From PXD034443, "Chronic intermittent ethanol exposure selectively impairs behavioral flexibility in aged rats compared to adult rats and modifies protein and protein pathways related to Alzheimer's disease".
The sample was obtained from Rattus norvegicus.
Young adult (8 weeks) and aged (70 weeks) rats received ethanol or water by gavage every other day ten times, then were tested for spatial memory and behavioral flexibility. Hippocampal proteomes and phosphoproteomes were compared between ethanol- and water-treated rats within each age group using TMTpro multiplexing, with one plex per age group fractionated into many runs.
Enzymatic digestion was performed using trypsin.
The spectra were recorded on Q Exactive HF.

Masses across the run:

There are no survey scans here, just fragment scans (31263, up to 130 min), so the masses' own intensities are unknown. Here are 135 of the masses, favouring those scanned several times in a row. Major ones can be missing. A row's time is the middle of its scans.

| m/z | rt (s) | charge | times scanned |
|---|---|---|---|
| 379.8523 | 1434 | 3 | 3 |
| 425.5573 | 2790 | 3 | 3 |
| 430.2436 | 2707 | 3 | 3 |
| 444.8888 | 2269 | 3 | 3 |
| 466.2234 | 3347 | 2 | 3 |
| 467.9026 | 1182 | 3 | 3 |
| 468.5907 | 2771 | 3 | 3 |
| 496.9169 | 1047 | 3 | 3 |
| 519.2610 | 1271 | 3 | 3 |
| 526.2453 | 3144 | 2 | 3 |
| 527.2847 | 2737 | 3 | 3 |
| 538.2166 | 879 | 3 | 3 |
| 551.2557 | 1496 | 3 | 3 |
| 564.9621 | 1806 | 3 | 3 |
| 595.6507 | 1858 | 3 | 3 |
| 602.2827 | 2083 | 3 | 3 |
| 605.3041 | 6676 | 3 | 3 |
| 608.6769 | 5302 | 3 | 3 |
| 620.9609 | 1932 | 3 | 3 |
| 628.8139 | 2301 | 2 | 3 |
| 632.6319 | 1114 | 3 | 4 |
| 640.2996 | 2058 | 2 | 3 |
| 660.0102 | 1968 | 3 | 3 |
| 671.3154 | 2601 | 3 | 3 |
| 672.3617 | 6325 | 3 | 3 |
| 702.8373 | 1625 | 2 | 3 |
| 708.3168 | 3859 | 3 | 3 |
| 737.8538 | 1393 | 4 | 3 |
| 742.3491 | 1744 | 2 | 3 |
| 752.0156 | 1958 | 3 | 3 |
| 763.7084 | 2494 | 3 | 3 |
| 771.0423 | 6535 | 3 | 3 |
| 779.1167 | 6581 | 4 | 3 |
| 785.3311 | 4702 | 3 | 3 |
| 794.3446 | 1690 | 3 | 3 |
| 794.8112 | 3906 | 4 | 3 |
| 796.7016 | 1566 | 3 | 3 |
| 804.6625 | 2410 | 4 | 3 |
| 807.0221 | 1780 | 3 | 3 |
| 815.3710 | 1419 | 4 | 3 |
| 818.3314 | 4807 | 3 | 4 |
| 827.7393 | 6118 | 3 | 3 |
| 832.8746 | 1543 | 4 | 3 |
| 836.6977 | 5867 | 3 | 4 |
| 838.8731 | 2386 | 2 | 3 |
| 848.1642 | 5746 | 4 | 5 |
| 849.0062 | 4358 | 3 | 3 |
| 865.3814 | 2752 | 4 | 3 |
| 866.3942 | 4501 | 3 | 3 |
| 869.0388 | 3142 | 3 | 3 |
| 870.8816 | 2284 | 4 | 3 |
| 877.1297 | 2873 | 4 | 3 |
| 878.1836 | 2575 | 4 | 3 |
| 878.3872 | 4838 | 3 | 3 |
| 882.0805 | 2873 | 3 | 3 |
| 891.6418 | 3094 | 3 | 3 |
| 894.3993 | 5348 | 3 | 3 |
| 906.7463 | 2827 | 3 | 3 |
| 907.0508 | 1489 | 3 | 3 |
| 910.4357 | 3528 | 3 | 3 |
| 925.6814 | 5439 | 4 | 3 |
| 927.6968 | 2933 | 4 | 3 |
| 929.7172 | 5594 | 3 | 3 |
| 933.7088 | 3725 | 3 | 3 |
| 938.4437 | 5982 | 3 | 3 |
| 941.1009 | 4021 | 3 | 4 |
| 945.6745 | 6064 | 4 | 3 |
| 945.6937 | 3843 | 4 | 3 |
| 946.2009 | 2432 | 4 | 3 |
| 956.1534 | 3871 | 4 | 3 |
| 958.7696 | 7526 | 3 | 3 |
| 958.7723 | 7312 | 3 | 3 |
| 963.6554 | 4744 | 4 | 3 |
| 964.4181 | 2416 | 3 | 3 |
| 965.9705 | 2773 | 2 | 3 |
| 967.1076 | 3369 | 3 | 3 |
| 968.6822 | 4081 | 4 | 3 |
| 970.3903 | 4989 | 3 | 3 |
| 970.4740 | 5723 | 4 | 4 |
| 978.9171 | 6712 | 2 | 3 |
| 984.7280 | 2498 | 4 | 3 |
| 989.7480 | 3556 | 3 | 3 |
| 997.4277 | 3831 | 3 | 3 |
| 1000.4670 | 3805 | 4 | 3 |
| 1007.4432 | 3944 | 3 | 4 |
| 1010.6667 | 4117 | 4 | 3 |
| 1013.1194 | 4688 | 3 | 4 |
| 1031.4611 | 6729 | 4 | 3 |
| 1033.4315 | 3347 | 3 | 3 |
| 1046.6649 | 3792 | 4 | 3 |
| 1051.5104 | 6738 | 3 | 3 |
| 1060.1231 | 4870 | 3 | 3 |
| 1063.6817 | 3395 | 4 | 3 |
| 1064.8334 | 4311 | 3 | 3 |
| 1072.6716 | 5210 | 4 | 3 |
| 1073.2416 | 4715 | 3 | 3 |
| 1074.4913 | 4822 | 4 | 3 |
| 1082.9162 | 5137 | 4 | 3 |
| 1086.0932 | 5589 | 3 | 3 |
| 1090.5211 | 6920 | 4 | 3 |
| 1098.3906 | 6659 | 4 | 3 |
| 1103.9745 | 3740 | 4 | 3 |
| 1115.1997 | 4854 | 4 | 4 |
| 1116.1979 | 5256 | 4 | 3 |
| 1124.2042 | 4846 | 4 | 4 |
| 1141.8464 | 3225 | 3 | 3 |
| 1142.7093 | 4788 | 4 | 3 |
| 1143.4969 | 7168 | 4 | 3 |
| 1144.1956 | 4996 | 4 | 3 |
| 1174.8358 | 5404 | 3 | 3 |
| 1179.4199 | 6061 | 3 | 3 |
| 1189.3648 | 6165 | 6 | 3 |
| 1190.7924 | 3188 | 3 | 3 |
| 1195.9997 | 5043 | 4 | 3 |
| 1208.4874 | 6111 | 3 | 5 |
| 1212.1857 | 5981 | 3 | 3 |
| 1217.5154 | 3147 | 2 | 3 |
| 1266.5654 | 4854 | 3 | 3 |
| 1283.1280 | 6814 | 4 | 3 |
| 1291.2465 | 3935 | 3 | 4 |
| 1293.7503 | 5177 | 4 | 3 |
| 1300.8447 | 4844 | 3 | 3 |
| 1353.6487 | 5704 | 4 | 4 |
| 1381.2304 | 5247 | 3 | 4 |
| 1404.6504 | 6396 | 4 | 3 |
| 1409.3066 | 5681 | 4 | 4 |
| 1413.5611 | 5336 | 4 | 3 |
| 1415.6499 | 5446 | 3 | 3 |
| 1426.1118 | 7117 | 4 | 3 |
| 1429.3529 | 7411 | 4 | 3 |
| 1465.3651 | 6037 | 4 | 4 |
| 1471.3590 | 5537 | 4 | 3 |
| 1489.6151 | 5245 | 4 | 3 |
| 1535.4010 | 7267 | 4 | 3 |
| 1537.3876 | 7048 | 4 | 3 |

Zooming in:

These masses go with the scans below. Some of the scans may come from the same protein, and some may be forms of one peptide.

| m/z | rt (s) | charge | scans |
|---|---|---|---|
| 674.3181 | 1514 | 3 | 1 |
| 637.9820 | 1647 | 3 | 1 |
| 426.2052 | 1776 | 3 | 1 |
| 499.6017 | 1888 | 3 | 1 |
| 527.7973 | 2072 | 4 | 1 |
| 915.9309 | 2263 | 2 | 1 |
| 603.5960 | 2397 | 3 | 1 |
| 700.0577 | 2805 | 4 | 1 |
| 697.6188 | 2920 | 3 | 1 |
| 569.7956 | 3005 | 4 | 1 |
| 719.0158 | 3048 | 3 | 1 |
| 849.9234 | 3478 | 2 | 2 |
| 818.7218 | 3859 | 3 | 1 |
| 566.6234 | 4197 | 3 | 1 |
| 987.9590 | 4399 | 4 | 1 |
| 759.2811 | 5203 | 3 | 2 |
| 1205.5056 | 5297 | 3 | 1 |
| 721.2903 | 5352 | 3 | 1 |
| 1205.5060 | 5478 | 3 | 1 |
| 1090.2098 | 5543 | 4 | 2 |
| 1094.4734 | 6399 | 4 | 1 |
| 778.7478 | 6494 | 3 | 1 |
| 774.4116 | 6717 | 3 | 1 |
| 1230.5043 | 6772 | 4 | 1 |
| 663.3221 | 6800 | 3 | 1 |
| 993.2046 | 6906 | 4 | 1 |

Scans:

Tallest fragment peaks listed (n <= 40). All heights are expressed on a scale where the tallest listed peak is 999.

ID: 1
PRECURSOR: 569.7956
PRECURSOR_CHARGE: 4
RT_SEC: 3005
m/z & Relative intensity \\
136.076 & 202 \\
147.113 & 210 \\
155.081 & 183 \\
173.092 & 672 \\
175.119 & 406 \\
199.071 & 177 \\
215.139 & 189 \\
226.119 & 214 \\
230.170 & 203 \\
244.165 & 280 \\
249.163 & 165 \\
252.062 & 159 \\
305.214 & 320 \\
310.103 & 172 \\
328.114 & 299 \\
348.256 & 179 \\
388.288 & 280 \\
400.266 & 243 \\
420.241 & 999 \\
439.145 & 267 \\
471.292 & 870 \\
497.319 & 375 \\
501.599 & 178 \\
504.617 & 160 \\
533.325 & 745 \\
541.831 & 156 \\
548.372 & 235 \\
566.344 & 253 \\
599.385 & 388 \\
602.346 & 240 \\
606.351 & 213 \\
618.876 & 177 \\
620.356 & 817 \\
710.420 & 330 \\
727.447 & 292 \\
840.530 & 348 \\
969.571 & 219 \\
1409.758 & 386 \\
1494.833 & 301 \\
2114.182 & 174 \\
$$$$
Peptide: no peptide assigned

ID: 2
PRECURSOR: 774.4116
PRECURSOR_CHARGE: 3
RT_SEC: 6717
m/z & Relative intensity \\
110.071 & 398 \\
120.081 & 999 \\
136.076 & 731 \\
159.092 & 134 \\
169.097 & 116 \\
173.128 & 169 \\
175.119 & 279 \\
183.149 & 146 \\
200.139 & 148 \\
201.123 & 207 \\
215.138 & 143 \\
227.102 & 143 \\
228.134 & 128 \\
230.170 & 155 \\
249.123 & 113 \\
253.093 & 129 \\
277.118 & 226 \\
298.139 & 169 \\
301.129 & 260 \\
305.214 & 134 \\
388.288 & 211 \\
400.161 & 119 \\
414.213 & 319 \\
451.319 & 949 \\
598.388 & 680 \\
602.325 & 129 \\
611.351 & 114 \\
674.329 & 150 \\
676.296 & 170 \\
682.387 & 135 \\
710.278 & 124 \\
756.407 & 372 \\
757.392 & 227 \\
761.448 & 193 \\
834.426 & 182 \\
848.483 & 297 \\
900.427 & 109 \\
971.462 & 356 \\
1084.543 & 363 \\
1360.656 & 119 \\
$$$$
Peptide: YHLPYPEAIFEISYFK(+304.21) (0.99)
From: NAD-dependent protein deacetylase sirtuin-2 (Sirt2, Q5RJQ4)
Assignments: 110.071 is immonium H, 120.081 is immonium F, 136.076 is immonium Y, 173.128 is int. IS-CO, 201.123 is int. IS, 227.102 is int. PE, 249.123 is int. FE-CO, 277.118 is int. FE, 298.139 is int. PEA, 301.129 is b(2), 305.214 is whole tag, 414.213 is b(3), 451.319 is y(1), 598.388 is y(2), 674.329 is b(5), 761.448 is y(3), 848.483 is y(4), 900.427 is b(7), 971.462 is b(8), 1084.543 is b(9), 1360.656 is b(11)

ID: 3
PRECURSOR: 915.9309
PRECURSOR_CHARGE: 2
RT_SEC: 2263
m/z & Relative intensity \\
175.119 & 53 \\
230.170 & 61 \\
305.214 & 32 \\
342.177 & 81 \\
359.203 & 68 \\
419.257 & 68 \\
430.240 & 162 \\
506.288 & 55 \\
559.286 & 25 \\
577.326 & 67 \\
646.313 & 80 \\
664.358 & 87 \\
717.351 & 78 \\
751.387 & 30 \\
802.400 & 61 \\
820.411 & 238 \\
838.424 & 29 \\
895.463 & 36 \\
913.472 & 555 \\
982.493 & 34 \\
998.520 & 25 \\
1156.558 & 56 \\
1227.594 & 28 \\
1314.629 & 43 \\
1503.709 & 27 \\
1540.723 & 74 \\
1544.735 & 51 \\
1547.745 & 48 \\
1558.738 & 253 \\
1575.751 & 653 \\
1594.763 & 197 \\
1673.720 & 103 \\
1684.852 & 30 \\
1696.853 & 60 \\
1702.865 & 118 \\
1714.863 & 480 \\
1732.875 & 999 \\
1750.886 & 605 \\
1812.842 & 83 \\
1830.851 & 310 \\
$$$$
Peptide: (+304.21)-NSASSS(+79.97)PVASEAPSR (0.99)
From: Ubiquitin carboxyl-terminal hydrolase (Mindy2, A0ABK0M6W4)
Assignments: 175.119 is y(1), 305.214 is whole tag, 342.177 is y(3)-NH3, 359.203 is y(3), 419.257 is b(1), 430.240 is y(4), 506.288 is b(2), 559.286 is y(5), 577.326 is b(3), 646.313 is y(6), 664.358 is b(4), 717.351 is y(7), 751.387 is b(5), 820.411 is b(6)-H3PO4, 895.463 is y(9)-H2O, 913.472 is y(9), 982.493 is y(10)-H3PO4, 1156.558 is y(12)-H3PO4, 1227.594 is y(13)-H3PO4, 1314.629 is y(14)-H3PO4, 1830.851 is parent

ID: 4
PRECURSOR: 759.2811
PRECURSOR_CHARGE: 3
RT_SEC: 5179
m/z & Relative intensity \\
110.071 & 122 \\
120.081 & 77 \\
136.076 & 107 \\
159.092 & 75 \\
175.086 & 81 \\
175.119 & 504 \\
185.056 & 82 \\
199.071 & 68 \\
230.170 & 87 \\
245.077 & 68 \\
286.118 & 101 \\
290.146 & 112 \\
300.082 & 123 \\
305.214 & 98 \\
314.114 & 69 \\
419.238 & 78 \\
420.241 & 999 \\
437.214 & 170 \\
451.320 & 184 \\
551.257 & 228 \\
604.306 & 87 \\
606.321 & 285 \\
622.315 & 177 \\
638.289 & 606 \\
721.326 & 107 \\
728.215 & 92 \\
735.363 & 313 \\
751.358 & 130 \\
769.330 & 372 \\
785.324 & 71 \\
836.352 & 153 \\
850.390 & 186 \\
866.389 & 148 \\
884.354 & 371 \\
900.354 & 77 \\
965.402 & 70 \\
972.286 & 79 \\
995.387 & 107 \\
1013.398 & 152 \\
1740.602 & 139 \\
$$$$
Peptide: (+304.21)-DW(+15.99)EDDS(+79.97)DEDMSNFDR (0.90); else (+304.21)-DWEDDS(+79.97)DEDM(+15.99)SNFDR (0.10)
Positional isomers that this scan does not fully resolve.
From: Prostaglandin E synthase 3 (Ptges3, P83868)
Assignments, assuming the first: 120.081 is immonium F, 159.092 is immonium W, 175.119 is y(1), 245.077 is int. ED, 290.146 is y(2), 305.214 is whole tag, 420.241 is b(1), 437.214 is y(3), 551.257 is y(4), 604.306 is b(2)-H2O, 622.315 is b(2), 638.289 is y(5), 751.358 is b(3), 769.330 is y(6), 866.389 is b(4), 884.354 is y(7), 995.387 is y(8)-H2O, 1013.398 is y(8)

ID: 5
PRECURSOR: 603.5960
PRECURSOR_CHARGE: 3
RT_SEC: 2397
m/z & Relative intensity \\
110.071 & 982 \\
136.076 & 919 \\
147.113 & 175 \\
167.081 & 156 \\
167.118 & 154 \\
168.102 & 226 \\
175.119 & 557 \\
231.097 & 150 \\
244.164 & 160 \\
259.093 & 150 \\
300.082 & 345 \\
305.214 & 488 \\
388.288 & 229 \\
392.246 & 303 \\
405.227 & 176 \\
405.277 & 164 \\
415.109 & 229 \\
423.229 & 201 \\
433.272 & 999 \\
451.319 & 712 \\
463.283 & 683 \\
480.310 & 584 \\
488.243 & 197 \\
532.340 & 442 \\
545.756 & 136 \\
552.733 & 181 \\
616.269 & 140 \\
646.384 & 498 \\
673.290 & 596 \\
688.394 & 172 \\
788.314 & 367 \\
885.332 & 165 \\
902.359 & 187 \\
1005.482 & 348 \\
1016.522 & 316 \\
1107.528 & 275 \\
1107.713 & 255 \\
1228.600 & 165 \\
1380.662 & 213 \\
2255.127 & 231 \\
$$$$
Peptide: (+304.21)-QVNYNDGS(+79.97)QEDR (0.99)
From: Chromodomain-helicase-DNA-binding protein 4 (Chd4, E9PU01)
Assignments: 136.076 is immonium Y, 175.119 is y(1), 305.214 is whole tag, 405.277 is a(1), 433.272 is b(1), 532.340 is b(2), 616.269 is y(5)-H3PO4, 646.384 is b(3), 673.290 is y(6)-H3PO4, 788.314 is y(7)-H3PO4, 902.359 is y(8)-H3PO4

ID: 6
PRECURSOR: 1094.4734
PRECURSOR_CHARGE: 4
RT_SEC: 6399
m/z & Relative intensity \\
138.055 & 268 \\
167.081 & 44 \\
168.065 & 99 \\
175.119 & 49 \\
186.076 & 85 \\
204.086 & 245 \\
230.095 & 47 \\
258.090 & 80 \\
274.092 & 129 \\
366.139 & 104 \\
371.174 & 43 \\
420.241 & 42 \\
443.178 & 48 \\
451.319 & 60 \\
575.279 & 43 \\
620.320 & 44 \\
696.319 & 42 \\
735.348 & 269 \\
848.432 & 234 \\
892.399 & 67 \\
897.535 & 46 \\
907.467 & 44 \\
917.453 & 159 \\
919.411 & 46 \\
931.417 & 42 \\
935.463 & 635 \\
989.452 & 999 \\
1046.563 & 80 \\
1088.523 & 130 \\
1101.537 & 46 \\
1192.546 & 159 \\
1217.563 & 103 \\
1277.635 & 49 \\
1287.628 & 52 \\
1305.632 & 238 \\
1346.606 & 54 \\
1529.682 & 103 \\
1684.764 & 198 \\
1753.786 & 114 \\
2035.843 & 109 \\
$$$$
Peptide: (+304.21)-DAEDLSPC(+57.02)LPSS(+79.97)PQEDTLPSS(+79.97)PGPSEEVPSTEAEEAR (0.40); else (+304.21)-DAEDLSPC(+57.02)LPSSPQEDT(+79.97)LPSS(+79.97)PGPSEEVPSTEAEEAR (0.15); else (+304.21)-DAEDLSPC(+57.02)LPSSPQEDTLPS(+79.97)S(+79.97)PGPSEEVPSTEAEEAR (0.10); else (+304.21)-DAEDLSPC(+57.02)LPS(+79.97)SPQEDTLPSS(+79.97)PGPSEEVPSTEAEEAR (0.10); else something unlisted (0.25)
Positional isomers that this scan does not fully resolve.
From: Gamma-tubulin complex component 6 (Tubgcp6, A6K7J3), if the peptide is right
Assignments, assuming the first: 175.119 is y(1), 230.095 is int. PC(+57.02)-CO, 258.090 is int. PC(+57.02), 371.174 is int. PC(+57.02)L, 420.241 is b(1), 443.178 is int. PSEE, 575.279 is y(5), 620.320 is b(3), 735.348 is b(4), 848.432 is b(5), 892.399 is y(8), 907.467 is a(6), 917.453 is b(6)-H2O, 935.463 is b(6), 989.452 is y(9), 1088.523 is y(10), 1192.546 is b(8), 1217.563 is y(11), 1277.635 is a(9), 1287.628 is b(9)-H2O, 1305.632 is b(9), 1346.606 is y(12), 1684.764 is y(16), 2035.843 is y(19)

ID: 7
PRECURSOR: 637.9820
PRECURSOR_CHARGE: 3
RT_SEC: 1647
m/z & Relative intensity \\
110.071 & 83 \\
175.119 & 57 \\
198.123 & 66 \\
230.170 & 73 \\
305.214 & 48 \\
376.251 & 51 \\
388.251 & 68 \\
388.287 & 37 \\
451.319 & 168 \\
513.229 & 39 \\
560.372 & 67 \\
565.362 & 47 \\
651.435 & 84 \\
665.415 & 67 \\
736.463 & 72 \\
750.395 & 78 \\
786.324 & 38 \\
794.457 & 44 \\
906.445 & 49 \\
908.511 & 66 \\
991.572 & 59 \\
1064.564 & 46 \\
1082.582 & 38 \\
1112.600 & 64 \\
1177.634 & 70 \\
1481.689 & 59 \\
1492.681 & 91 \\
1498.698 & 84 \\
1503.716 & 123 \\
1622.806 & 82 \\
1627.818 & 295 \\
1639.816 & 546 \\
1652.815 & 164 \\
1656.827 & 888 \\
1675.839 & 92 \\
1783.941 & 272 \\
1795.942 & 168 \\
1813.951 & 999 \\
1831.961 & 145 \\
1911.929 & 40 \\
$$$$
Peptide: (+304.21)-AASSESS(+79.97)GDREK(+304.21) (0.55); else (+304.21)-AASSES(+79.97)SGDREK(+304.21) (0.30); else something unlisted (0.15)
Positional isomers that this scan does not fully resolve.
From: Splicing factor 3b, subunit 2 (Predicted), isoform CRA_a (Sf3b2, A6HZ38)
Assignments, assuming the first: 305.214 is whole tag, 376.251 is b(1), 451.319 is y(1), 736.463 is y(3), 750.395 is b(5), 906.445 is b(7)-H3PO4, 908.511 is y(5), 1064.564 is y(7)-H3PO4, 1911.929 is parent

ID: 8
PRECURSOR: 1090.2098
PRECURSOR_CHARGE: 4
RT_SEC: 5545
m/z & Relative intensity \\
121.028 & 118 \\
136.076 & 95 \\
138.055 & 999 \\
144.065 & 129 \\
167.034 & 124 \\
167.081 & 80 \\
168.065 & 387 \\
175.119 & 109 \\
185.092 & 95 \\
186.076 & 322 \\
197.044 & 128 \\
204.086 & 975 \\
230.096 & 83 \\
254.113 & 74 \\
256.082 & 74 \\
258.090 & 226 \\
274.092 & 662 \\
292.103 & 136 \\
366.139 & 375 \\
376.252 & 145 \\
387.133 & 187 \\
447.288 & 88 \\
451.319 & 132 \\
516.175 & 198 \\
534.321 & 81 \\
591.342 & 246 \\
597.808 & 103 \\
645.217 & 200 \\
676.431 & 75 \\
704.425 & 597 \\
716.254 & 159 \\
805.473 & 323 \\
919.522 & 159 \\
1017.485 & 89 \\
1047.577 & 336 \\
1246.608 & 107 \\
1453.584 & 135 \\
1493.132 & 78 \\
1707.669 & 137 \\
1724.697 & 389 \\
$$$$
Peptide: (+304.21)-AASGITNQM(+15.99)SIDELSPC(+57.02)EEEAPS(+79.97)SPAEDEHNQN(+0.98)GNLD (0.65); else (+304.21)-AASGITNQM(+15.99)SIDELSPC(+57.02)EEEAPS(+79.97)SPAEDEHN(+0.98)QNGNLD (0.10); else (+304.21)-AASGITNQM(+15.99)SIDELSPC(+57.02)EEEAPS(+79.97)SPAEDEHNQNGN(+0.98)LD (0.10); else something unlisted (0.15)
From: Dual specificity calcium/calmodulin-dependent 3',5'-cyclic nucleotide phosphodiesterase 1B (Pde1b, Q01066)
Assignments, assuming the first: 376.252 is b(1), 387.133 is int. PC(+57.02)E, 447.288 is b(2), 516.175 is int. PC(+57.02)EE, 534.321 is b(3), 591.342 is b(4), 645.217 is int. PC(+57.02)EEE, 676.431 is a(5), 704.425 is b(5), 716.254 is int. PC(+57.02)EEEA, 805.473 is b(6), 919.522 is b(7), 1047.577 is b(8), 1453.584 is y(13)

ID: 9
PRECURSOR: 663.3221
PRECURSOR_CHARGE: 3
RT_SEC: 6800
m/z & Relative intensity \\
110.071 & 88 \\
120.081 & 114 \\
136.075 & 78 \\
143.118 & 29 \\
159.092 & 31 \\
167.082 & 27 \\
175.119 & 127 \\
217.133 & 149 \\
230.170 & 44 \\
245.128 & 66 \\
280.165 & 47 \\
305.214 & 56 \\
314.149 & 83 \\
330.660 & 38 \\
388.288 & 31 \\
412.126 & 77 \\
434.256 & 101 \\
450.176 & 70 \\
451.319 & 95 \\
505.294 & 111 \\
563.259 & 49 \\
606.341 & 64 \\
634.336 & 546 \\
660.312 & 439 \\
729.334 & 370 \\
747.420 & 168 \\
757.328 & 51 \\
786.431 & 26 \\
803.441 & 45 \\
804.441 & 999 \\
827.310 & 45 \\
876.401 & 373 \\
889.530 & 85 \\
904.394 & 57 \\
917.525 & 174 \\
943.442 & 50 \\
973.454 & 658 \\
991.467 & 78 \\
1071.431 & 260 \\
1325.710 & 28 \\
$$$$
Peptide: (+304.21)-EAELGLPFS(+79.97)PLC(+57.02)DR (0.99)
From: Dual specificity calcium/calmodulin-dependent 3',5'-cyclic nucleotide phosphodiesterase 1B (Pde1b, Q01066) (or a close relative)
Assignments: 120.081 is immonium F, 175.119 is y(1), 217.133 is int. PF-CO, 245.128 is int. PF, 305.214 is whole tag, 330.660 is y(5) 2+, 412.126 is int. PFS(+79.97), 434.256 is b(1), 450.176 is y(3), 505.294 is b(2), 563.259 is y(4), 606.341 is a(3), 634.336 is b(3), 660.312 is y(5), 729.334 is y(6)-H3PO4, 747.420 is b(4), 786.431 is b(5)-H2O, 804.441 is b(5), 827.310 is y(6), 876.401 is y(7)-H3PO4, 889.530 is a(6), 917.525 is b(6), 973.454 is y(8)-H3PO4, 1071.431 is y(8)

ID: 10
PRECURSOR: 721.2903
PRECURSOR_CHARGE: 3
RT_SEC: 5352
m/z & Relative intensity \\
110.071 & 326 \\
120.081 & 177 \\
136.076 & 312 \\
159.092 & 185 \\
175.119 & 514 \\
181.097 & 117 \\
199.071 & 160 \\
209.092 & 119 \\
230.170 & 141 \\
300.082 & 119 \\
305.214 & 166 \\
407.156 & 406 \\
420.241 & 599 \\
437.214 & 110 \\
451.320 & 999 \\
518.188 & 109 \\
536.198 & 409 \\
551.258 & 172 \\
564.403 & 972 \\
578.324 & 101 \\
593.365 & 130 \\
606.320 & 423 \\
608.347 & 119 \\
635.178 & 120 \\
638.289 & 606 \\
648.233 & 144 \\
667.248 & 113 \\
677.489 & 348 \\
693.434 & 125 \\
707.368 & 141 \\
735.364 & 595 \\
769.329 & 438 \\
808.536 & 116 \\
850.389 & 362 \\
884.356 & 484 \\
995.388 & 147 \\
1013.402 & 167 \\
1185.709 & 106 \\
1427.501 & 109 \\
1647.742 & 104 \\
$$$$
Relative to scan 4, this peptide measures about 113.97 Da lighter. Shared peaks include scan 4's b(1), y(1), y(3), y(4), y(5), y(6), y(7) and y(8).
Peptide: (+304.21)-DWEDDS(-18.01)DEDMSNFDR (0.70); else (+304.21)-DWEDDSD(-18.01)EDMSNFDR (0.10); else (+304.21)-DWEDD(-18.01)SDEDMSNFDR (0.05)
Positional isomers that this scan does not fully resolve.
From: Prostaglandin E synthase 3 (Ptges3, P83868)
Assignments, assuming the first: 120.081 is immonium F, 159.092 is immonium W, 175.119 is y(1), 300.082 is int. DDS(-18.01), 305.214 is whole tag, 420.241 is b(1), 437.214 is y(3), 551.258 is y(4), 578.324 is a(2), 606.320 is b(2), 638.289 is y(5), 648.233 is y(11)-NH3 2+, 707.368 is a(3), 735.364 is b(3), 769.329 is y(6), 850.389 is b(4), 884.356 is y(7), 995.388 is y(8)-H2O, 1013.402 is y(8), 1427.501 is y(12)

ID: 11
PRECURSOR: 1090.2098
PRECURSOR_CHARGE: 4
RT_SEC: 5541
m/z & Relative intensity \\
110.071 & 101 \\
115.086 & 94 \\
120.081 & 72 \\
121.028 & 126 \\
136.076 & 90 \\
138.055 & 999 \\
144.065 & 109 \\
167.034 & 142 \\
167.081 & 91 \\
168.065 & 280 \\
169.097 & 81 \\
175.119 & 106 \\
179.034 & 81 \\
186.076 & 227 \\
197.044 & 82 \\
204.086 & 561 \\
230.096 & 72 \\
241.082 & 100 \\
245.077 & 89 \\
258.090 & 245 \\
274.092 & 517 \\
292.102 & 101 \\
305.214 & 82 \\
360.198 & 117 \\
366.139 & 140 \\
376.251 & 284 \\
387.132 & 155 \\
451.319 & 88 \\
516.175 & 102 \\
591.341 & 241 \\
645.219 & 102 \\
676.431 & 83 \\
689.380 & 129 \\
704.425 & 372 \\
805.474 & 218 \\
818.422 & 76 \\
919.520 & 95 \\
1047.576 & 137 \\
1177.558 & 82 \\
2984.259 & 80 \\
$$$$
Peptide: (+304.21)-AASGITNQM(+15.99)SIDELSPC(+57.02)EEEAPS(+79.97)SPAEDEHNQN(+0.98)GNLD (0.35); else (+304.21)-AASGITNQM(+15.99)SIDELSPC(+57.02)EEEAPS(+79.97)SPAEDEHN(+0.98)QNGNLD (0.05); else (+304.21)-AASGITNQM(+15.99)SIDELSPC(+57.02)EEEAPSS(+79.97)PAEDEHNQNGNLD isolated at M+1 (0.05); else something unlisted (0.55)
From: Dual specificity calcium/calmodulin-dependent 3',5'-cyclic nucleotide phosphodiesterase 1B (Pde1b, Q01066), if the peptide is right
Assignments, assuming the first: 110.071 is immonium H, 305.214 is whole tag, 376.251 is b(1), 387.132 is int. PC(+57.02)E, 516.175 is int. PC(+57.02)EE, 591.341 is b(4), 645.219 is int. PC(+57.02)EEE, 676.431 is a(5), 704.425 is b(5), 805.474 is b(6), 919.520 is b(7), 1047.576 is b(8)

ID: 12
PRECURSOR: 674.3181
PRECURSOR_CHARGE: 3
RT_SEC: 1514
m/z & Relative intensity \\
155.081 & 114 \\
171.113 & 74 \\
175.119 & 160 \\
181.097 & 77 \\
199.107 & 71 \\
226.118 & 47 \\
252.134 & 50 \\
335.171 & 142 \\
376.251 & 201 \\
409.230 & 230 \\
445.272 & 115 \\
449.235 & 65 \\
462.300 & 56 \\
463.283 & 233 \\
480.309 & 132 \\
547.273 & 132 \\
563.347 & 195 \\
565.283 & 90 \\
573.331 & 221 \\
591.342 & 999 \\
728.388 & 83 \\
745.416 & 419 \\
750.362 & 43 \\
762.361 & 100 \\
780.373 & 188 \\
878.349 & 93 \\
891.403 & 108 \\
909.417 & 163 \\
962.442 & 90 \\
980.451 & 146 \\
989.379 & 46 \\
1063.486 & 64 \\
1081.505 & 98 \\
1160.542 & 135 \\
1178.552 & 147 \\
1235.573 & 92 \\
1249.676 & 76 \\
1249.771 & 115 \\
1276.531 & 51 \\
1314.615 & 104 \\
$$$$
Peptide: (+304.21)-ASQPGPTAESQSS(+79.97)PHR (0.85); else (+304.21)-ASQPGPTAESQS(+79.97)SPHR (0.10)
Positional isomers that this scan does not fully resolve.
From: Erythrocyte membrane protein band 4.1-like 2 (Epb41l2, A0A0G2K162)
Assignments, assuming the first: 155.081 is int. PG, 171.113 is int. PT-CO, 175.119 is y(1), 181.097 is int. PT-H2O, 199.107 is int. PT, 226.118 is int. QP, 252.134 is int. PGP, 376.251 is b(1), 409.230 is y(3), 445.272 is b(2)-H2O, 463.283 is b(2), 563.347 is a(3), 565.283 is y(5)-H3PO4, 573.331 is b(3)-H2O, 591.342 is b(3), 728.388 is b(5)-NH3, 745.416 is b(5), 780.373 is y(7)-H3PO4, 878.349 is y(7), 909.417 is y(8)-H3PO4, 980.451 is y(9)-H3PO4, 989.379 is y(8)-H2O, 1081.505 is y(10)-H3PO4, 1178.552 is y(11)-H3PO4, 1235.573 is y(12)-H3PO4, 1276.531 is y(11)

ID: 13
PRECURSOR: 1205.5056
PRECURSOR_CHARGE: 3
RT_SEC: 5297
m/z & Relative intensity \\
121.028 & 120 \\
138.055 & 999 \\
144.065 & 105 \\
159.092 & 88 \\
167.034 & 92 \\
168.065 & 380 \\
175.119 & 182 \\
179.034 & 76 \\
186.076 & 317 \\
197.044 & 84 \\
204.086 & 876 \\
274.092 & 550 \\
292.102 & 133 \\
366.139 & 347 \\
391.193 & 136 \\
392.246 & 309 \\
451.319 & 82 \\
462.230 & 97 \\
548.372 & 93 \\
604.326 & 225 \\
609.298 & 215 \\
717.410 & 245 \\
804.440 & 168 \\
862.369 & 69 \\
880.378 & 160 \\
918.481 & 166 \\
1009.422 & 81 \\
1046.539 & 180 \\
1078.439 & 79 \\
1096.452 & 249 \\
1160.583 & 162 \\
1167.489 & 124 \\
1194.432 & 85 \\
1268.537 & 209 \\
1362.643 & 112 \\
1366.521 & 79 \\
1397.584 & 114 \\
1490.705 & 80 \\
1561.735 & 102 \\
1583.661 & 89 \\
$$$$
Peptide: (+304.21)-SPDLSNQNSDQANEEWETASESS(+79.97)DFASER (0.50); else (+304.21)-SPDLSNQNSDQANEEWETASES(+79.97)SDFASER (0.45)
Positional isomers that this scan does not fully resolve.
From: Protein PRRC2A (Prrc2a, Q6MG48)
Assignments, assuming the first: 159.092 is immonium W, 175.119 is y(1), 391.193 is y(3), 392.246 is b(1), 462.230 is y(4), 604.326 is b(3), 609.298 is y(5), 717.410 is b(4), 804.440 is b(5), 880.378 is y(8)-H3PO4, 918.481 is b(6), 1009.422 is y(9)-H3PO4, 1046.539 is b(7), 1096.452 is y(10)-H3PO4, 1160.583 is b(8), 1167.489 is y(11)-H3PO4, 1194.432 is y(10), 1268.537 is y(12)-H3PO4, 1362.643 is b(10), 1366.521 is y(12), 1397.584 is y(13)-H3PO4, 1490.705 is b(11), 1561.735 is b(12), 1583.661 is y(14)-H3PO4

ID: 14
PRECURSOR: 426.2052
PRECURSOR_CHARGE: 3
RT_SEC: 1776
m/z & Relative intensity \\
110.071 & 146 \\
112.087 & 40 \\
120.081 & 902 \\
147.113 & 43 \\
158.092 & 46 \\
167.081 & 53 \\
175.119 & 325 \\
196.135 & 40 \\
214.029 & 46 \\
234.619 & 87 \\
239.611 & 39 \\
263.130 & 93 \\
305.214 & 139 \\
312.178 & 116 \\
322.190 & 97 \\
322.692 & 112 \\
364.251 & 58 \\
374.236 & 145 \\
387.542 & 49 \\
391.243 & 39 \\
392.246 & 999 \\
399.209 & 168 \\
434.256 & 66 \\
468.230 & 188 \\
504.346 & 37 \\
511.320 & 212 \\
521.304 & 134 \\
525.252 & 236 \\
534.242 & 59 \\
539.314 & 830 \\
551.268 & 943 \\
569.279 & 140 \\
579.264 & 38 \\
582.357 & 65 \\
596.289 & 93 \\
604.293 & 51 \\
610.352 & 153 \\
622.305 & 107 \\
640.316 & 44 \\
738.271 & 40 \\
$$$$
Peptide: (+304.21)-SFATS(+79.97)SHR (0.95)
From: Mitochondrial fission regulator (Q7TP73)
Assignments: 110.071 is immonium H, 112.087 is immonium R-NH3, 120.081 is immonium F, 158.092 is y(1)-NH3, 175.119 is y(1), 234.619 is y(4)-H3PO4 2+, 305.214 is whole tag, 312.178 is y(2), 364.251 is a(1), 392.246 is b(1), 399.209 is y(3), 468.230 is y(4)-H3PO4, 511.320 is a(2), 521.304 is b(2)-H2O, 539.314 is b(2), 569.279 is y(5)-H3PO4, 582.357 is a(3), 610.352 is b(3), 640.316 is y(6)-H3PO4

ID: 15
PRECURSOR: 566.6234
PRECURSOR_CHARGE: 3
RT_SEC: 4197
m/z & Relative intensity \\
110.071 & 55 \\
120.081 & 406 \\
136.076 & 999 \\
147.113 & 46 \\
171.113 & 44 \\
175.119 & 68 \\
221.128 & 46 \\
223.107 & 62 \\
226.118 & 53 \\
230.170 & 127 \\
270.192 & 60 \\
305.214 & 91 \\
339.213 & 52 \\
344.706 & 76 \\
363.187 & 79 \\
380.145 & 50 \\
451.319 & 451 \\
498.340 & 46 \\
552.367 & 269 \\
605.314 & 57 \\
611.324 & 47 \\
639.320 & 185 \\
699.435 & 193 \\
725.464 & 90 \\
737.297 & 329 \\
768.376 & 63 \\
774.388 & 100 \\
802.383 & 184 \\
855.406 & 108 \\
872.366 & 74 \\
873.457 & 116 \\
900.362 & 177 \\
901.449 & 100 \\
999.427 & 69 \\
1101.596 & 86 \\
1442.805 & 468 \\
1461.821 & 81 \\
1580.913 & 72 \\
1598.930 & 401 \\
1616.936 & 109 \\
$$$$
Peptide: no peptide assigned

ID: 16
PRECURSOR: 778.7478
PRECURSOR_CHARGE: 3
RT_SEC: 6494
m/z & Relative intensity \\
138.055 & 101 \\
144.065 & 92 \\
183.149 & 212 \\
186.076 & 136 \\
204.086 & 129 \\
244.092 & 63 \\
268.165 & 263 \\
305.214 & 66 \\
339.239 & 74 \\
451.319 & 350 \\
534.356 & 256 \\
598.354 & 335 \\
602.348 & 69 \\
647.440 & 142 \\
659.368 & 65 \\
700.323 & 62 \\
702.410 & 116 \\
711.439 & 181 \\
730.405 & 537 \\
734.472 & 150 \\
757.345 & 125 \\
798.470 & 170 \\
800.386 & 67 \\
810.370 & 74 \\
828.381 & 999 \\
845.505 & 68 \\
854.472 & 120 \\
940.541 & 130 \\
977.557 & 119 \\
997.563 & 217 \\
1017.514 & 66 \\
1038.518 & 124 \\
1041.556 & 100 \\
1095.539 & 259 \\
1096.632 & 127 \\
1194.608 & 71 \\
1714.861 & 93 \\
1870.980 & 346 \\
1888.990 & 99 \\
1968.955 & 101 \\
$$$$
Peptide: (+304.21)-S(+79.97)LDGAPIGVVDQSLM(+15.99)K(+304.21) (0.99)
From: Erythrocyte membrane protein band 4.1-like 2 (Epb41l2, A0A0G2K162)
Assignments: 244.092 is int. DQ, 268.165 is int. PIG, 305.214 is whole tag, 451.319 is y(1), 534.356 is y(2)-CH4SO, 598.354 is y(2), 602.348 is b(3)-H3PO4, 647.440 is y(3)-CH4SO, 659.368 is b(4)-H3PO4, 700.323 is b(3), 711.439 is y(3), 730.405 is b(5)-H3PO4, 734.472 is y(4)-CH4SO, 757.345 is b(4), 798.470 is y(4), 800.386 is a(5), 810.370 is b(5)-H2O, 828.381 is b(5), 940.541 is b(7)-H3PO4, 977.557 is y(6)-CH4SO, 997.563 is b(8)-H3PO4, 1038.518 is b(7), 1041.556 is y(6), 1095.539 is b(8), 1096.632 is b(9)-H3PO4, 1194.608 is b(9)

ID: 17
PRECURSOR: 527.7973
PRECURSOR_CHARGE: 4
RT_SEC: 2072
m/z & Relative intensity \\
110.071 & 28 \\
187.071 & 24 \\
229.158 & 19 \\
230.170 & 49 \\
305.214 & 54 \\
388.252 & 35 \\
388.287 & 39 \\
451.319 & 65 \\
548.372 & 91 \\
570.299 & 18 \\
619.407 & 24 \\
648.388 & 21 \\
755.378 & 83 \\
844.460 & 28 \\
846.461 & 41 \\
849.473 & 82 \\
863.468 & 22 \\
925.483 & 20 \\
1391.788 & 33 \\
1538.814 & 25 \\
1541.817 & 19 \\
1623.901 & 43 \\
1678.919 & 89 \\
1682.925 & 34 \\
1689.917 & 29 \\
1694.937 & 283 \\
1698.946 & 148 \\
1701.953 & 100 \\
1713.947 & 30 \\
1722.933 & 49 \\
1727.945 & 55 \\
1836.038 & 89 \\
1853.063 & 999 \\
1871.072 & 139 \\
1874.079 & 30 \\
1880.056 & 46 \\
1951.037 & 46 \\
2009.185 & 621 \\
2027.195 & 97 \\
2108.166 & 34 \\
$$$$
Peptide: (+304.21)-GNT(+79.97)RDK(+304.21)EAPK(+304.21) (0.90)
From: Mitochondrial fission regulator (Q7TP73)
Assignments: 305.214 is whole tag, 451.319 is y(1), 548.372 is y(2), 619.407 is y(3), 648.388 is y(6) 2+, 1391.788 is b(7)-H3PO4, 2108.166 is parent

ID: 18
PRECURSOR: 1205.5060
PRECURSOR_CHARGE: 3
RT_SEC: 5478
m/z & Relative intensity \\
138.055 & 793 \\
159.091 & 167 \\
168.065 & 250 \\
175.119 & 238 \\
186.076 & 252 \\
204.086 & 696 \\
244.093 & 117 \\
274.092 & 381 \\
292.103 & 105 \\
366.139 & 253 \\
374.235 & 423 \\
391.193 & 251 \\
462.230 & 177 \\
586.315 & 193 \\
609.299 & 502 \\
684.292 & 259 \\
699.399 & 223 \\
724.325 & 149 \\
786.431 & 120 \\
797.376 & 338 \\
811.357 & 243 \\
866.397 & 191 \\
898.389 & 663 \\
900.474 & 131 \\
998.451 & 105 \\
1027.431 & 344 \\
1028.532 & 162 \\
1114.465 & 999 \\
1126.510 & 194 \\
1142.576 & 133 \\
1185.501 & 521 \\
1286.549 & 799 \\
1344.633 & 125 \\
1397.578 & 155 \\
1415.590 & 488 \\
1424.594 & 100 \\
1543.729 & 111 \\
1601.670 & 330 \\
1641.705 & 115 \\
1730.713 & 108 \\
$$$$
Peptide: (+304.21)-S(+79.97)PDLSNQNSDQANEEWETASESSDFASER (0.99)
From: Protein PRRC2A (Prrc2a, Q6MG48)
Assignments: 159.091 is immonium W, 175.119 is y(1), 244.093 is int. DQ, 391.193 is y(3), 462.230 is y(4), 586.315 is b(3)-H3PO4, 609.299 is y(5), 684.292 is b(3), 699.399 is b(4)-H3PO4, 724.325 is y(6), 786.431 is b(5)-H3PO4, 797.376 is b(4), 811.357 is y(7), 866.397 is b(5)-H2O, 898.389 is y(8), 900.474 is b(6)-H3PO4, 998.451 is b(6), 1027.431 is y(9), 1028.532 is b(7)-H3PO4, 1114.465 is y(10), 1126.510 is b(7), 1142.576 is b(8)-H3PO4, 1185.501 is y(11), 1286.549 is y(12), 1344.633 is b(10)-H3PO4, 1397.578 is y(13)-H2O, 1415.590 is y(13), 1424.594 is b(10)-H2O, 1543.729 is b(12)-H3PO4, 1601.670 is y(14), 1641.705 is b(12), 1730.713 is y(15)

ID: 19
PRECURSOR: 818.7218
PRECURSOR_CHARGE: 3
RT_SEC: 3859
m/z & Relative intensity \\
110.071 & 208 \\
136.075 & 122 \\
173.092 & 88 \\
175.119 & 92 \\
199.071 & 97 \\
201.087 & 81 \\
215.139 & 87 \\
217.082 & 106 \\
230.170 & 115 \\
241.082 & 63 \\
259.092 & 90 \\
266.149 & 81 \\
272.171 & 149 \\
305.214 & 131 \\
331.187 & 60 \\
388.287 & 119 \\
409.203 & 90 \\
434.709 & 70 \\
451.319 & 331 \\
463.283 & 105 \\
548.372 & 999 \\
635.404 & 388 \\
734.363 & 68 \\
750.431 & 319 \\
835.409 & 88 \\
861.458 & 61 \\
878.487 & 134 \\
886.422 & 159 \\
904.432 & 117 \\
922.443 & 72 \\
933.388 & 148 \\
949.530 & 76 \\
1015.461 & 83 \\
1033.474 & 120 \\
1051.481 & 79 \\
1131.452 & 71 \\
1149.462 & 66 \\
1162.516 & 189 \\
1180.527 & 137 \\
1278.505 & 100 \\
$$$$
Peptide: (+304.21)-SASS(+79.97)DTSEELNAQDSPK(+304.21) (0.55); else (+304.21)-SAS(+79.97)SDTSEELNAQDSPK(+304.21) (0.40)
Positional isomers that this scan does not fully resolve.
From: Na(+)/H(+) exchange regulatory cofactor NHE-RF1 (Nherf1, Q9JJ19)
Assignments, assuming the first: 199.071 is int. DT-H2O, 217.082 is int. DT, 241.082 is int. EE-H2O, 259.092 is int. EE, 305.214 is whole tag, 451.319 is y(1), 463.283 is b(2), 548.372 is y(2), 635.404 is y(3), 734.363 is b(5)-H3PO4, 750.431 is y(4), 835.409 is b(6)-H3PO4, 861.458 is y(5)-NH3, 878.487 is y(5), 922.443 is b(7)-H3PO4, 933.388 is b(6), 949.530 is y(6), 1051.481 is b(8)-H3PO4, 1131.452 is b(8)-H2O, 1149.462 is b(8), 1180.527 is b(9)-H3PO4, 1278.505 is b(9)

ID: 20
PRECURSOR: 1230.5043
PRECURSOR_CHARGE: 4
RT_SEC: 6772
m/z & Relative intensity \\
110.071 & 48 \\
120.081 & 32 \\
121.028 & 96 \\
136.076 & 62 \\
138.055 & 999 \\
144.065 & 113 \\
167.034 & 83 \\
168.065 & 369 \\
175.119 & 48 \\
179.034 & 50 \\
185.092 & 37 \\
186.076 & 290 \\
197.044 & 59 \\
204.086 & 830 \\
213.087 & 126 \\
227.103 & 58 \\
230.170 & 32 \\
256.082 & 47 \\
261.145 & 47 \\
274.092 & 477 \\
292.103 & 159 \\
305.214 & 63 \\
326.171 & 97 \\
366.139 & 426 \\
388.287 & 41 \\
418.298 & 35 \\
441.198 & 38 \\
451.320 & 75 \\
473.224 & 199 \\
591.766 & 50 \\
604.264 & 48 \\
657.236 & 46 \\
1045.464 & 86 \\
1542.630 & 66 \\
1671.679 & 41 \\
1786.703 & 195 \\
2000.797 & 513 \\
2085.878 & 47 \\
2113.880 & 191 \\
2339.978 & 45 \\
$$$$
Peptide: (+304.21)-FSEMMDHMGGDEDVDLPEVDGADDDSQDS(+79.97)DDEK(+304.21)MPDLE (0.50); else (+304.21)-FSEMMDHMGGDEDVDLPEVDGADDDS(+79.97)QDSDDEK(+304.21)MPDLE (0.40)
Positional isomers that this scan does not fully resolve.
From: Prostaglandin E synthase 3 (Ptges3, P83868)
Assignments, assuming the first: 110.071 is immonium H, 120.081 is immonium F, 261.145 is y(2), 305.214 is whole tag, 326.171 is int. DLP, 441.198 is int. PEVD, 473.224 is y(4), 591.766 is b(7) 2+, 604.264 is y(5), 1045.464 is b(6), 1542.630 is b(11), 1671.679 is b(12), 1786.703 is b(13), 2000.797 is b(15), 2085.878 is a(16), 2113.880 is b(16), 2339.978 is b(18)

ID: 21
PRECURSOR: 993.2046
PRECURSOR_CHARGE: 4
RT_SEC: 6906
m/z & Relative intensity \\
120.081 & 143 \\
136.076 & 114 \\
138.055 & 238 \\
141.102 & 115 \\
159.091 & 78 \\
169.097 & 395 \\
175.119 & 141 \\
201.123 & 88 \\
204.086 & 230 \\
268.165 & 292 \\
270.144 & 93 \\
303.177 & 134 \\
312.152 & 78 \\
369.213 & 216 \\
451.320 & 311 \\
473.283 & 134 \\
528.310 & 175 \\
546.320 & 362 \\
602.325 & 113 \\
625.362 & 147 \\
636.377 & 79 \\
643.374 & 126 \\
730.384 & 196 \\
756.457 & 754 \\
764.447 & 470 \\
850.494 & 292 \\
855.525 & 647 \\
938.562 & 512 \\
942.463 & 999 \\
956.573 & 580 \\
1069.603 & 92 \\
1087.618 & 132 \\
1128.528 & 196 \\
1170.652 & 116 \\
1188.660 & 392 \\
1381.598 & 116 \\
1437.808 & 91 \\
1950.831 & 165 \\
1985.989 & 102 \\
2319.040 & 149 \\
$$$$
Peptide: (+304.21)-GPSPLVTMTPAVPAVT(+79.97)PVDEES(+79.97)SDGEPDQEAVQR (0.30); else (+304.21)-GPSPLVTMTPAVPAVT(+79.97)PVDEESS(+79.97)DGEPDQEAVQR (0.30); else (+304.21)-GPSPLVTMTPAVPAVTPVDEES(+79.97)S(+79.97)DGEPDQEAVQR (0.15); else (+304.21)-GPSPLVTMT(+79.97)PAVPAVT(+79.97)PVDEESSDGEPDQEAVQR (0.05); else something unlisted (0.20)
Positional isomers that this scan does not fully resolve.
From: Serine/threonine-protein kinase SIK3 (Sik3, M0RD40)
Assignments, assuming the first: 141.102 is int. PA-CO, 169.097 is int. PA, 175.119 is y(1), 201.123 is int. VT, 268.165 is int. PAV, 270.144 is int. TPA, 303.177 is y(2), 369.213 is int. TPAV, 473.283 is y(4), 528.310 is b(3)-H2O, 546.320 is b(3), 602.325 is y(5), 625.362 is b(4)-H2O, 643.374 is b(4), 730.384 is y(6), 756.457 is b(5), 855.525 is b(6), 938.562 is b(7)-H2O, 942.463 is y(8), 956.573 is b(7), 1069.603 is b(8)-H2O, 1087.618 is b(8), 1128.528 is y(10), 1170.652 is b(9)-H2O, 1188.660 is b(9), 1437.808 is b(12)-H2O

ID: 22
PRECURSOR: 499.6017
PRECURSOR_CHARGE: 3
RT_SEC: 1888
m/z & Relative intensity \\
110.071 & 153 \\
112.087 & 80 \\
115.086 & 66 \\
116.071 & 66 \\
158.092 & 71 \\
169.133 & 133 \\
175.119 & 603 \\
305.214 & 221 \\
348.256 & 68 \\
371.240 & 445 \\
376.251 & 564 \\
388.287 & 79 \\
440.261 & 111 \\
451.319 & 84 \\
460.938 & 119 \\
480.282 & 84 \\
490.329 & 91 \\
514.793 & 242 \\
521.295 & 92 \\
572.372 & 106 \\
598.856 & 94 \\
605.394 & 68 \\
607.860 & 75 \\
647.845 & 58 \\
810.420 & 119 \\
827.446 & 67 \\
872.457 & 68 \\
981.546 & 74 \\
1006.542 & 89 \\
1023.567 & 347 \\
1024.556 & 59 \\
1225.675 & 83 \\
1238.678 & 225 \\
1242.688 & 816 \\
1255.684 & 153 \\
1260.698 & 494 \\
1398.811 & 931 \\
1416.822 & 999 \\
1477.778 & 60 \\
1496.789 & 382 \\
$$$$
Peptide: (+304.21)-APVSGSRS(+79.97)PVR (0.98)
From: NF-kappa-B-activating protein (Nkap, Q4V7C9)
Assignments: 112.087 is immonium R-NH3, 158.092 is y(1)-NH3, 175.119 is y(1), 305.214 is whole tag, 348.256 is a(1), 371.240 is y(3), 376.251 is b(1), 440.261 is y(4)-H3PO4, 480.282 is b(7) 2+, 514.793 is b(8)-H3PO4 2+, 572.372 is b(3), 827.446 is y(8)-H3PO4, 1023.567 is y(10)-H3PO4, 1496.789 is parent

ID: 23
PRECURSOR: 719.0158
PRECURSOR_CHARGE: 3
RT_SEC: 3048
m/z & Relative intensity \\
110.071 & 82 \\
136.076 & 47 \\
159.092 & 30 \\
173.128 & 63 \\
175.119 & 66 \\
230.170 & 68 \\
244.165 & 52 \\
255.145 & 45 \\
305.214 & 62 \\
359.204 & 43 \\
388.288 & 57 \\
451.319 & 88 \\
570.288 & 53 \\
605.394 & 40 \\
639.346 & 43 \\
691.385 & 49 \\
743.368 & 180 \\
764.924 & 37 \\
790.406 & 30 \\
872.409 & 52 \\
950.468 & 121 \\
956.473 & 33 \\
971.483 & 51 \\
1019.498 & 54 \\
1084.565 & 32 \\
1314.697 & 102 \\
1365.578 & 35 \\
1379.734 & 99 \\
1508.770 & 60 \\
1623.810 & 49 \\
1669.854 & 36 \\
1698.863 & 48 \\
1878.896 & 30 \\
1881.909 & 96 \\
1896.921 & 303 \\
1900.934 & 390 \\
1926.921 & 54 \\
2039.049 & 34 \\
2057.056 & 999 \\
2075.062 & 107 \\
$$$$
Peptide: (+304.21)-ENS(+79.97)REALVEPASESPR (0.90)
From: Na(+)/H(+) exchange regulatory cofactor NHE-RF1 (Nherf1, Q9JJ19)
Assignments: 175.119 is y(1), 255.145 is y(2)-NH3, 305.214 is whole tag, 359.204 is y(3), 743.368 is y(7), 872.409 is y(8), 971.483 is y(9), 1084.565 is y(10), 1314.697 is b(9)-H3PO4, 1623.810 is y(15)-H3PO4, 1698.863 is b(13)-H3PO4

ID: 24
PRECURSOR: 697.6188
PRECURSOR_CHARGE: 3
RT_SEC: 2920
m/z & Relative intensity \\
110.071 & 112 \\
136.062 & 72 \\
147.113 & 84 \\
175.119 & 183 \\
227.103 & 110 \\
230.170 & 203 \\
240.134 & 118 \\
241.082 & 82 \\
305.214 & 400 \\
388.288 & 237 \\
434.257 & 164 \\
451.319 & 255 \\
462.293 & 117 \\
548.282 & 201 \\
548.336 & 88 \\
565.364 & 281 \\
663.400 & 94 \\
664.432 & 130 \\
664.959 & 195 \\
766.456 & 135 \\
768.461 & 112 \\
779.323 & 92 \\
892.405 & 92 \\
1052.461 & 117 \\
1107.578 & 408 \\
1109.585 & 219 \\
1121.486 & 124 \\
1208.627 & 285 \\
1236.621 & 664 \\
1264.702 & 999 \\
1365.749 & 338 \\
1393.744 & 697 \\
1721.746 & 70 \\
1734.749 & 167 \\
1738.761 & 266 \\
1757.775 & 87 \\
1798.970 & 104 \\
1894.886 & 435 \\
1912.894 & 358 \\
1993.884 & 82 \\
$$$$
Peptide: (+304.21)-ERS(+79.97)DS(+79.97)GGSSSEPFER (0.60); else (+304.21)-ERS(+79.97)DSGGSSS(+79.97)EPFER (0.10); else (+304.21)-ERS(+79.97)DSGGSS(+79.97)SEPFER (0.10); else (+304.21)-ERS(+79.97)DSGGS(+79.97)SSEPFER (0.05); else something unlisted (0.15)
Positional isomers that this scan does not fully resolve.
From: Protein PRRC2A (Prrc2a, Q6MG48)
Assignments, assuming the first: 175.119 is y(1), 305.214 is whole tag, 434.257 is b(1), 548.282 is y(4), 664.959 is parent-H3PO4 3+, 1052.461 is y(10), 1121.486 is y(11)-H3PO4

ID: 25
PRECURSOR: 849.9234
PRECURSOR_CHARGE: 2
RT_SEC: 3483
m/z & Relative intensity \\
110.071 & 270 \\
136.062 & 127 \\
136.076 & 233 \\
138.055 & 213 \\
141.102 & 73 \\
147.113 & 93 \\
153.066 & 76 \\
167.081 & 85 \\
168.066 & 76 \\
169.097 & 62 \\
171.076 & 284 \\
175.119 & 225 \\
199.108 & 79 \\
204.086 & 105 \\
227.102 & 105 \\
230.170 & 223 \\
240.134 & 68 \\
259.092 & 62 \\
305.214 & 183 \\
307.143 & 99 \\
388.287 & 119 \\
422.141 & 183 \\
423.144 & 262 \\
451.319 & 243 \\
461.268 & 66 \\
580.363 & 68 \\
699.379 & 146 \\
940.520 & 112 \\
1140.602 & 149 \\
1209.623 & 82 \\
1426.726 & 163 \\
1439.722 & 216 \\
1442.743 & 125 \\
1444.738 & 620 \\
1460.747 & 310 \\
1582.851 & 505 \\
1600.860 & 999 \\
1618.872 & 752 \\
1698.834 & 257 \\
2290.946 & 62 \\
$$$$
Peptide: (+304.21)-SS(+79.97)AEIQPAEQVR (0.70); else (+304.21)-S(+79.97)SAEIQPAEQVR (0.20)
Positional isomers that this scan does not fully resolve.
From: Erythrocyte membrane protein band 4.1-like 2 (Epb41l2, A0A0G2K162)
Assignments, assuming the first: 175.119 is y(1), 305.214 is whole tag, 461.268 is b(2)-H3PO4, 699.379 is y(6), 940.520 is y(8), 1140.602 is y(10), 1209.623 is y(11)-H3PO4, 1426.726 is b(11)-H3PO4, 1698.834 is parent

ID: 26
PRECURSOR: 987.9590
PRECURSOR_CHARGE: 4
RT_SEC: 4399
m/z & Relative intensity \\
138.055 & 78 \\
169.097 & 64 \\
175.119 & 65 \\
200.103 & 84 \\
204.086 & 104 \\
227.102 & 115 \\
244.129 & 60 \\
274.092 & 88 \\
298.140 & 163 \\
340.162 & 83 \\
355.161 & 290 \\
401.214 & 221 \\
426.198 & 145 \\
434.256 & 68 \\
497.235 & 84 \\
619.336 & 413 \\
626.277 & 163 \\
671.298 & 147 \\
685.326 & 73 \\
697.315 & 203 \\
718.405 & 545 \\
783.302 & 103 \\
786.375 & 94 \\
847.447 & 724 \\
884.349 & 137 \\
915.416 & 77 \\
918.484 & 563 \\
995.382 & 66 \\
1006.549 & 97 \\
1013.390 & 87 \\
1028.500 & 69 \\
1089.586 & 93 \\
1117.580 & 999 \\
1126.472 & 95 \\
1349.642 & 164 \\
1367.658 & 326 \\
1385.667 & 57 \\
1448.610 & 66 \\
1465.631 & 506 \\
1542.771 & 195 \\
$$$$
Peptide: (+304.21)-EGQVEAAQPEQAAEAPAESSAQPNQLETGASS(+79.97)PER (0.70); else (+304.21)-EGQVEAAQPEQAAEAPAESSAQPNQLETGAS(+79.97)SPER (0.20)
Positional isomers that this scan does not fully resolve.
From: Zinc finger and BTB domain containing 20 (Zbtb20, D4A1U1)
Assignments, assuming the first: 169.097 is int. AP, 175.119 is y(1), 200.103 is int. AQ, 227.102 is int. PE, 298.140 is int. EAP, 340.162 is int. QPN, 355.161 is int. QPE, 401.214 is y(3), 426.198 is int. AQPE, 434.256 is b(1), 497.235 is int. PEQAA, 619.336 is b(3), 626.277 is int. PEQAAE, 685.326 is y(7)-H3PO4, 718.405 is b(4), 783.302 is y(7), 786.375 is y(8)-H3PO4, 847.447 is b(5), 884.349 is y(8), 915.416 is y(9)-H3PO4, 918.484 is b(6), 995.382 is y(9)-H2O, 1013.390 is y(9), 1028.500 is y(10)-H3PO4, 1089.586 is a(8), 1117.580 is b(8), 1126.472 is y(10), 1367.658 is y(13)-H3PO4, 1448.610 is y(13)-NH3, 1465.631 is y(13), 1542.771 is b(12)

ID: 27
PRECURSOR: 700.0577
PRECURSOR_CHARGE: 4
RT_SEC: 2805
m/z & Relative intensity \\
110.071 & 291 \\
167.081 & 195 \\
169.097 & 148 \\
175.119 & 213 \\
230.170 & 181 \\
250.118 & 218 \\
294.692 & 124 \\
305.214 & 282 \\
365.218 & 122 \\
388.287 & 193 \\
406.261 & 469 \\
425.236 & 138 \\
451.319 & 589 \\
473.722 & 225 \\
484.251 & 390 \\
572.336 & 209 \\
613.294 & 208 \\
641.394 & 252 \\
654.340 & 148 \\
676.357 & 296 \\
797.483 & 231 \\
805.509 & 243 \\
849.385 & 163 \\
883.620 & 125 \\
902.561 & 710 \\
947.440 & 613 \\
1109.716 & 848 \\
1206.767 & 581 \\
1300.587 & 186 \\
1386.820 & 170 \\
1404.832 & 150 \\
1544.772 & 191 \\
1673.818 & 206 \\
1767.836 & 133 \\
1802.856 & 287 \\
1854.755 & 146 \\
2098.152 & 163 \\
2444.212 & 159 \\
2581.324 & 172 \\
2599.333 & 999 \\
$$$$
Peptide: (+304.21)-FSDEEDGRDS(+79.97)DEEGAEGHK(+304.21) (0.55); else something unlisted (0.45)
From: Protein PRRC2A (Prrc2a, Q6MG48), if the peptide is right
Assignments: 110.071 is immonium H, 294.692 is y(2) 2+, 305.214 is whole tag, 451.319 is y(1), 654.340 is b(3), 1854.755 is b(14)-H3PO4

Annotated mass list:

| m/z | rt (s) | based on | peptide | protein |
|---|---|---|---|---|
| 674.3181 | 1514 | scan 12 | (+304.21)-ASQPGPTAESQSS(+79.97)PHR (site uncertain) | Epb41l2 |
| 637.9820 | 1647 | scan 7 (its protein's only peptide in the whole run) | (+304.21)-AASSESS(+79.97)GDREK(+304.21) (site uncertain) | Sf3b2 (rests on one peptide) |
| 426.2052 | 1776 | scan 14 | (+304.21)-SFATS(+79.97)SHR | Mitochondrial fission regulator (Q7TP73) |
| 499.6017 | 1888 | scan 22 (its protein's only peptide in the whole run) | (+304.21)-APVSGSRS(+79.97)PVR | Nkap (rests on one peptide) |
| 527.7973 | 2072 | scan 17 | (+304.21)-GNT(+79.97)RDK(+304.21)EAPK(+304.21) | Mitochondrial fission regulator (Q7TP73) |
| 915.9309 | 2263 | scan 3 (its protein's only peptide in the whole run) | (+304.21)-NSASSS(+79.97)PVASEAPSR | Mindy2 (rests on one peptide) |
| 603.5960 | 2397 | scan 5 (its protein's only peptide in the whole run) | (+304.21)-QVNYNDGS(+79.97)QEDR | Chd4 (rests on one peptide) |
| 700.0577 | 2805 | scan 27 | (+304.21)-FSDEEDGRDS(+79.97)DEEGAEGHK(+304.21) (uncertain) | Prrc2a, if the peptide is right |
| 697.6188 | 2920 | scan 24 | (+304.21)-ERS(+79.97)DS(+79.97)GGSSSEPFER (site uncertain) | Prrc2a |
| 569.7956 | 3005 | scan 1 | not assigned | - |
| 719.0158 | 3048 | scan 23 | (+304.21)-ENS(+79.97)REALVEPASESPR | Nherf1 |
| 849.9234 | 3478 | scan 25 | (+304.21)-SS(+79.97)AEIQPAEQVR (site uncertain) | Epb41l2 |
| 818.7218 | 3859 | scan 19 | (+304.21)-SASS(+79.97)DTSEELNAQDSPK(+304.21) (site uncertain) | Nherf1 |
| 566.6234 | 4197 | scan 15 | not assigned | - |
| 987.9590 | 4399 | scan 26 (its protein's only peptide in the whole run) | (+304.21)-EGQVEAAQPEQAAEAPAESSAQPNQLETGASS(+79.97)PER (site uncertain) | Zbtb20 (rests on one peptide) |
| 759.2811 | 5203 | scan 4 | (+304.21)-DW(+15.99)EDDS(+79.97)DEDMSNFDR (site uncertain) | Ptges3 |
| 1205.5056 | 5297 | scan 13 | (+304.21)-SPDLSNQNSDQANEEWETASESS(+79.97)DFASER (site uncertain) | Prrc2a |
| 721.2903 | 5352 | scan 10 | (+304.21)-DWEDDS(-18.01)DEDMSNFDR (site uncertain) | Ptges3 |
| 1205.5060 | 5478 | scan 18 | (+304.21)-S(+79.97)PDLSNQNSDQANEEWETASESSDFASER | Prrc2a |
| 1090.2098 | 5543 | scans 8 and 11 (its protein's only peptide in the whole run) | (+304.21)-AASGITNQM(+15.99)SIDELSPC(+57.02)EEEAPS(+79.97)SPAEDEHNQN(+0.98)GNLD (uncertain) | Pde1b (rests on one peptide) |
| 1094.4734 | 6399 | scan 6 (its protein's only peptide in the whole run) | (+304.21)-DAEDLSPC(+57.02)LPSS(+79.97)PQEDTLPSS(+79.97)PGPSEEVPSTEAEEAR (only a guess) | Tubgcp6, if the peptide is right (rests on one peptide) |
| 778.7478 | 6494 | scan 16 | (+304.21)-S(+79.97)LDGAPIGVVDQSLM(+15.99)K(+304.21) | Epb41l2 |
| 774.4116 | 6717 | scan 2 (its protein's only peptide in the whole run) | YHLPYPEAIFEISYFK(+304.21) | Sirt2 (rests on one peptide) |
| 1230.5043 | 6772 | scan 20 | (+304.21)-FSEMMDHMGGDEDVDLPEVDGADDDSQDS(+79.97)DDEK(+304.21)MPDLE (site uncertain) | Ptges3 |
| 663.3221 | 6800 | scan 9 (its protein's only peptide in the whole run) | (+304.21)-EAELGLPFS(+79.97)PLC(+57.02)DR | Pde1b (or a close relative) (rests on one peptide) |
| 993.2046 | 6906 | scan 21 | (+304.21)-GPSPLVTMTPAVPAVT(+79.97)PVDEES(+79.97)SDGEPDQEAVQR (site uncertain) | Sik3 |

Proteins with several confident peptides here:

- Scans 4, 10 and 20: 2 peptides of Prostaglandin E synthase 3 (Ptges3, P83868). These scans cover residues 108-160 of its 160 residues.
- Scans 8 and 9: 2 peptides of Dual specificity calcium/calmodulin-dependent 3',5'-cyclic nucleotide phosphodiesterase 1B (Pde1b, Q01066). These scans cover residues 398-411 and 499-535 of its 535 residues. 1 of the peptides could also come from a close relative. Scan 11 may belong here too.
- Scans 12, 16 and 25: 3 peptides of Erythrocyte membrane protein band 4.1-like 2 (Epb41l2, A0A0G2K162). These scans cover residues 46-61, 153-164 and 545-560 of its 1048 residues.
- Scans 13, 18 and 24: 2 peptides of Protein PRRC2A (Prrc2a, Q6MG48). These scans cover residues 758-772 and 1307-1335 of its 2161 residues. Scan 27 may belong here too.
- Scans 14 and 17: 2 peptides of Mitochondrial fission regulator (Q7TP73). These scans cover residues 494-503 and 563-570 of its 1645 residues.
- Scans 19 and 23: 2 peptides of Na(+)/H(+) exchange regulatory cofactor NHE-RF1 (Nherf1, Q9JJ19). These scans cover residues 264-279 and 285-301 of its 356 residues.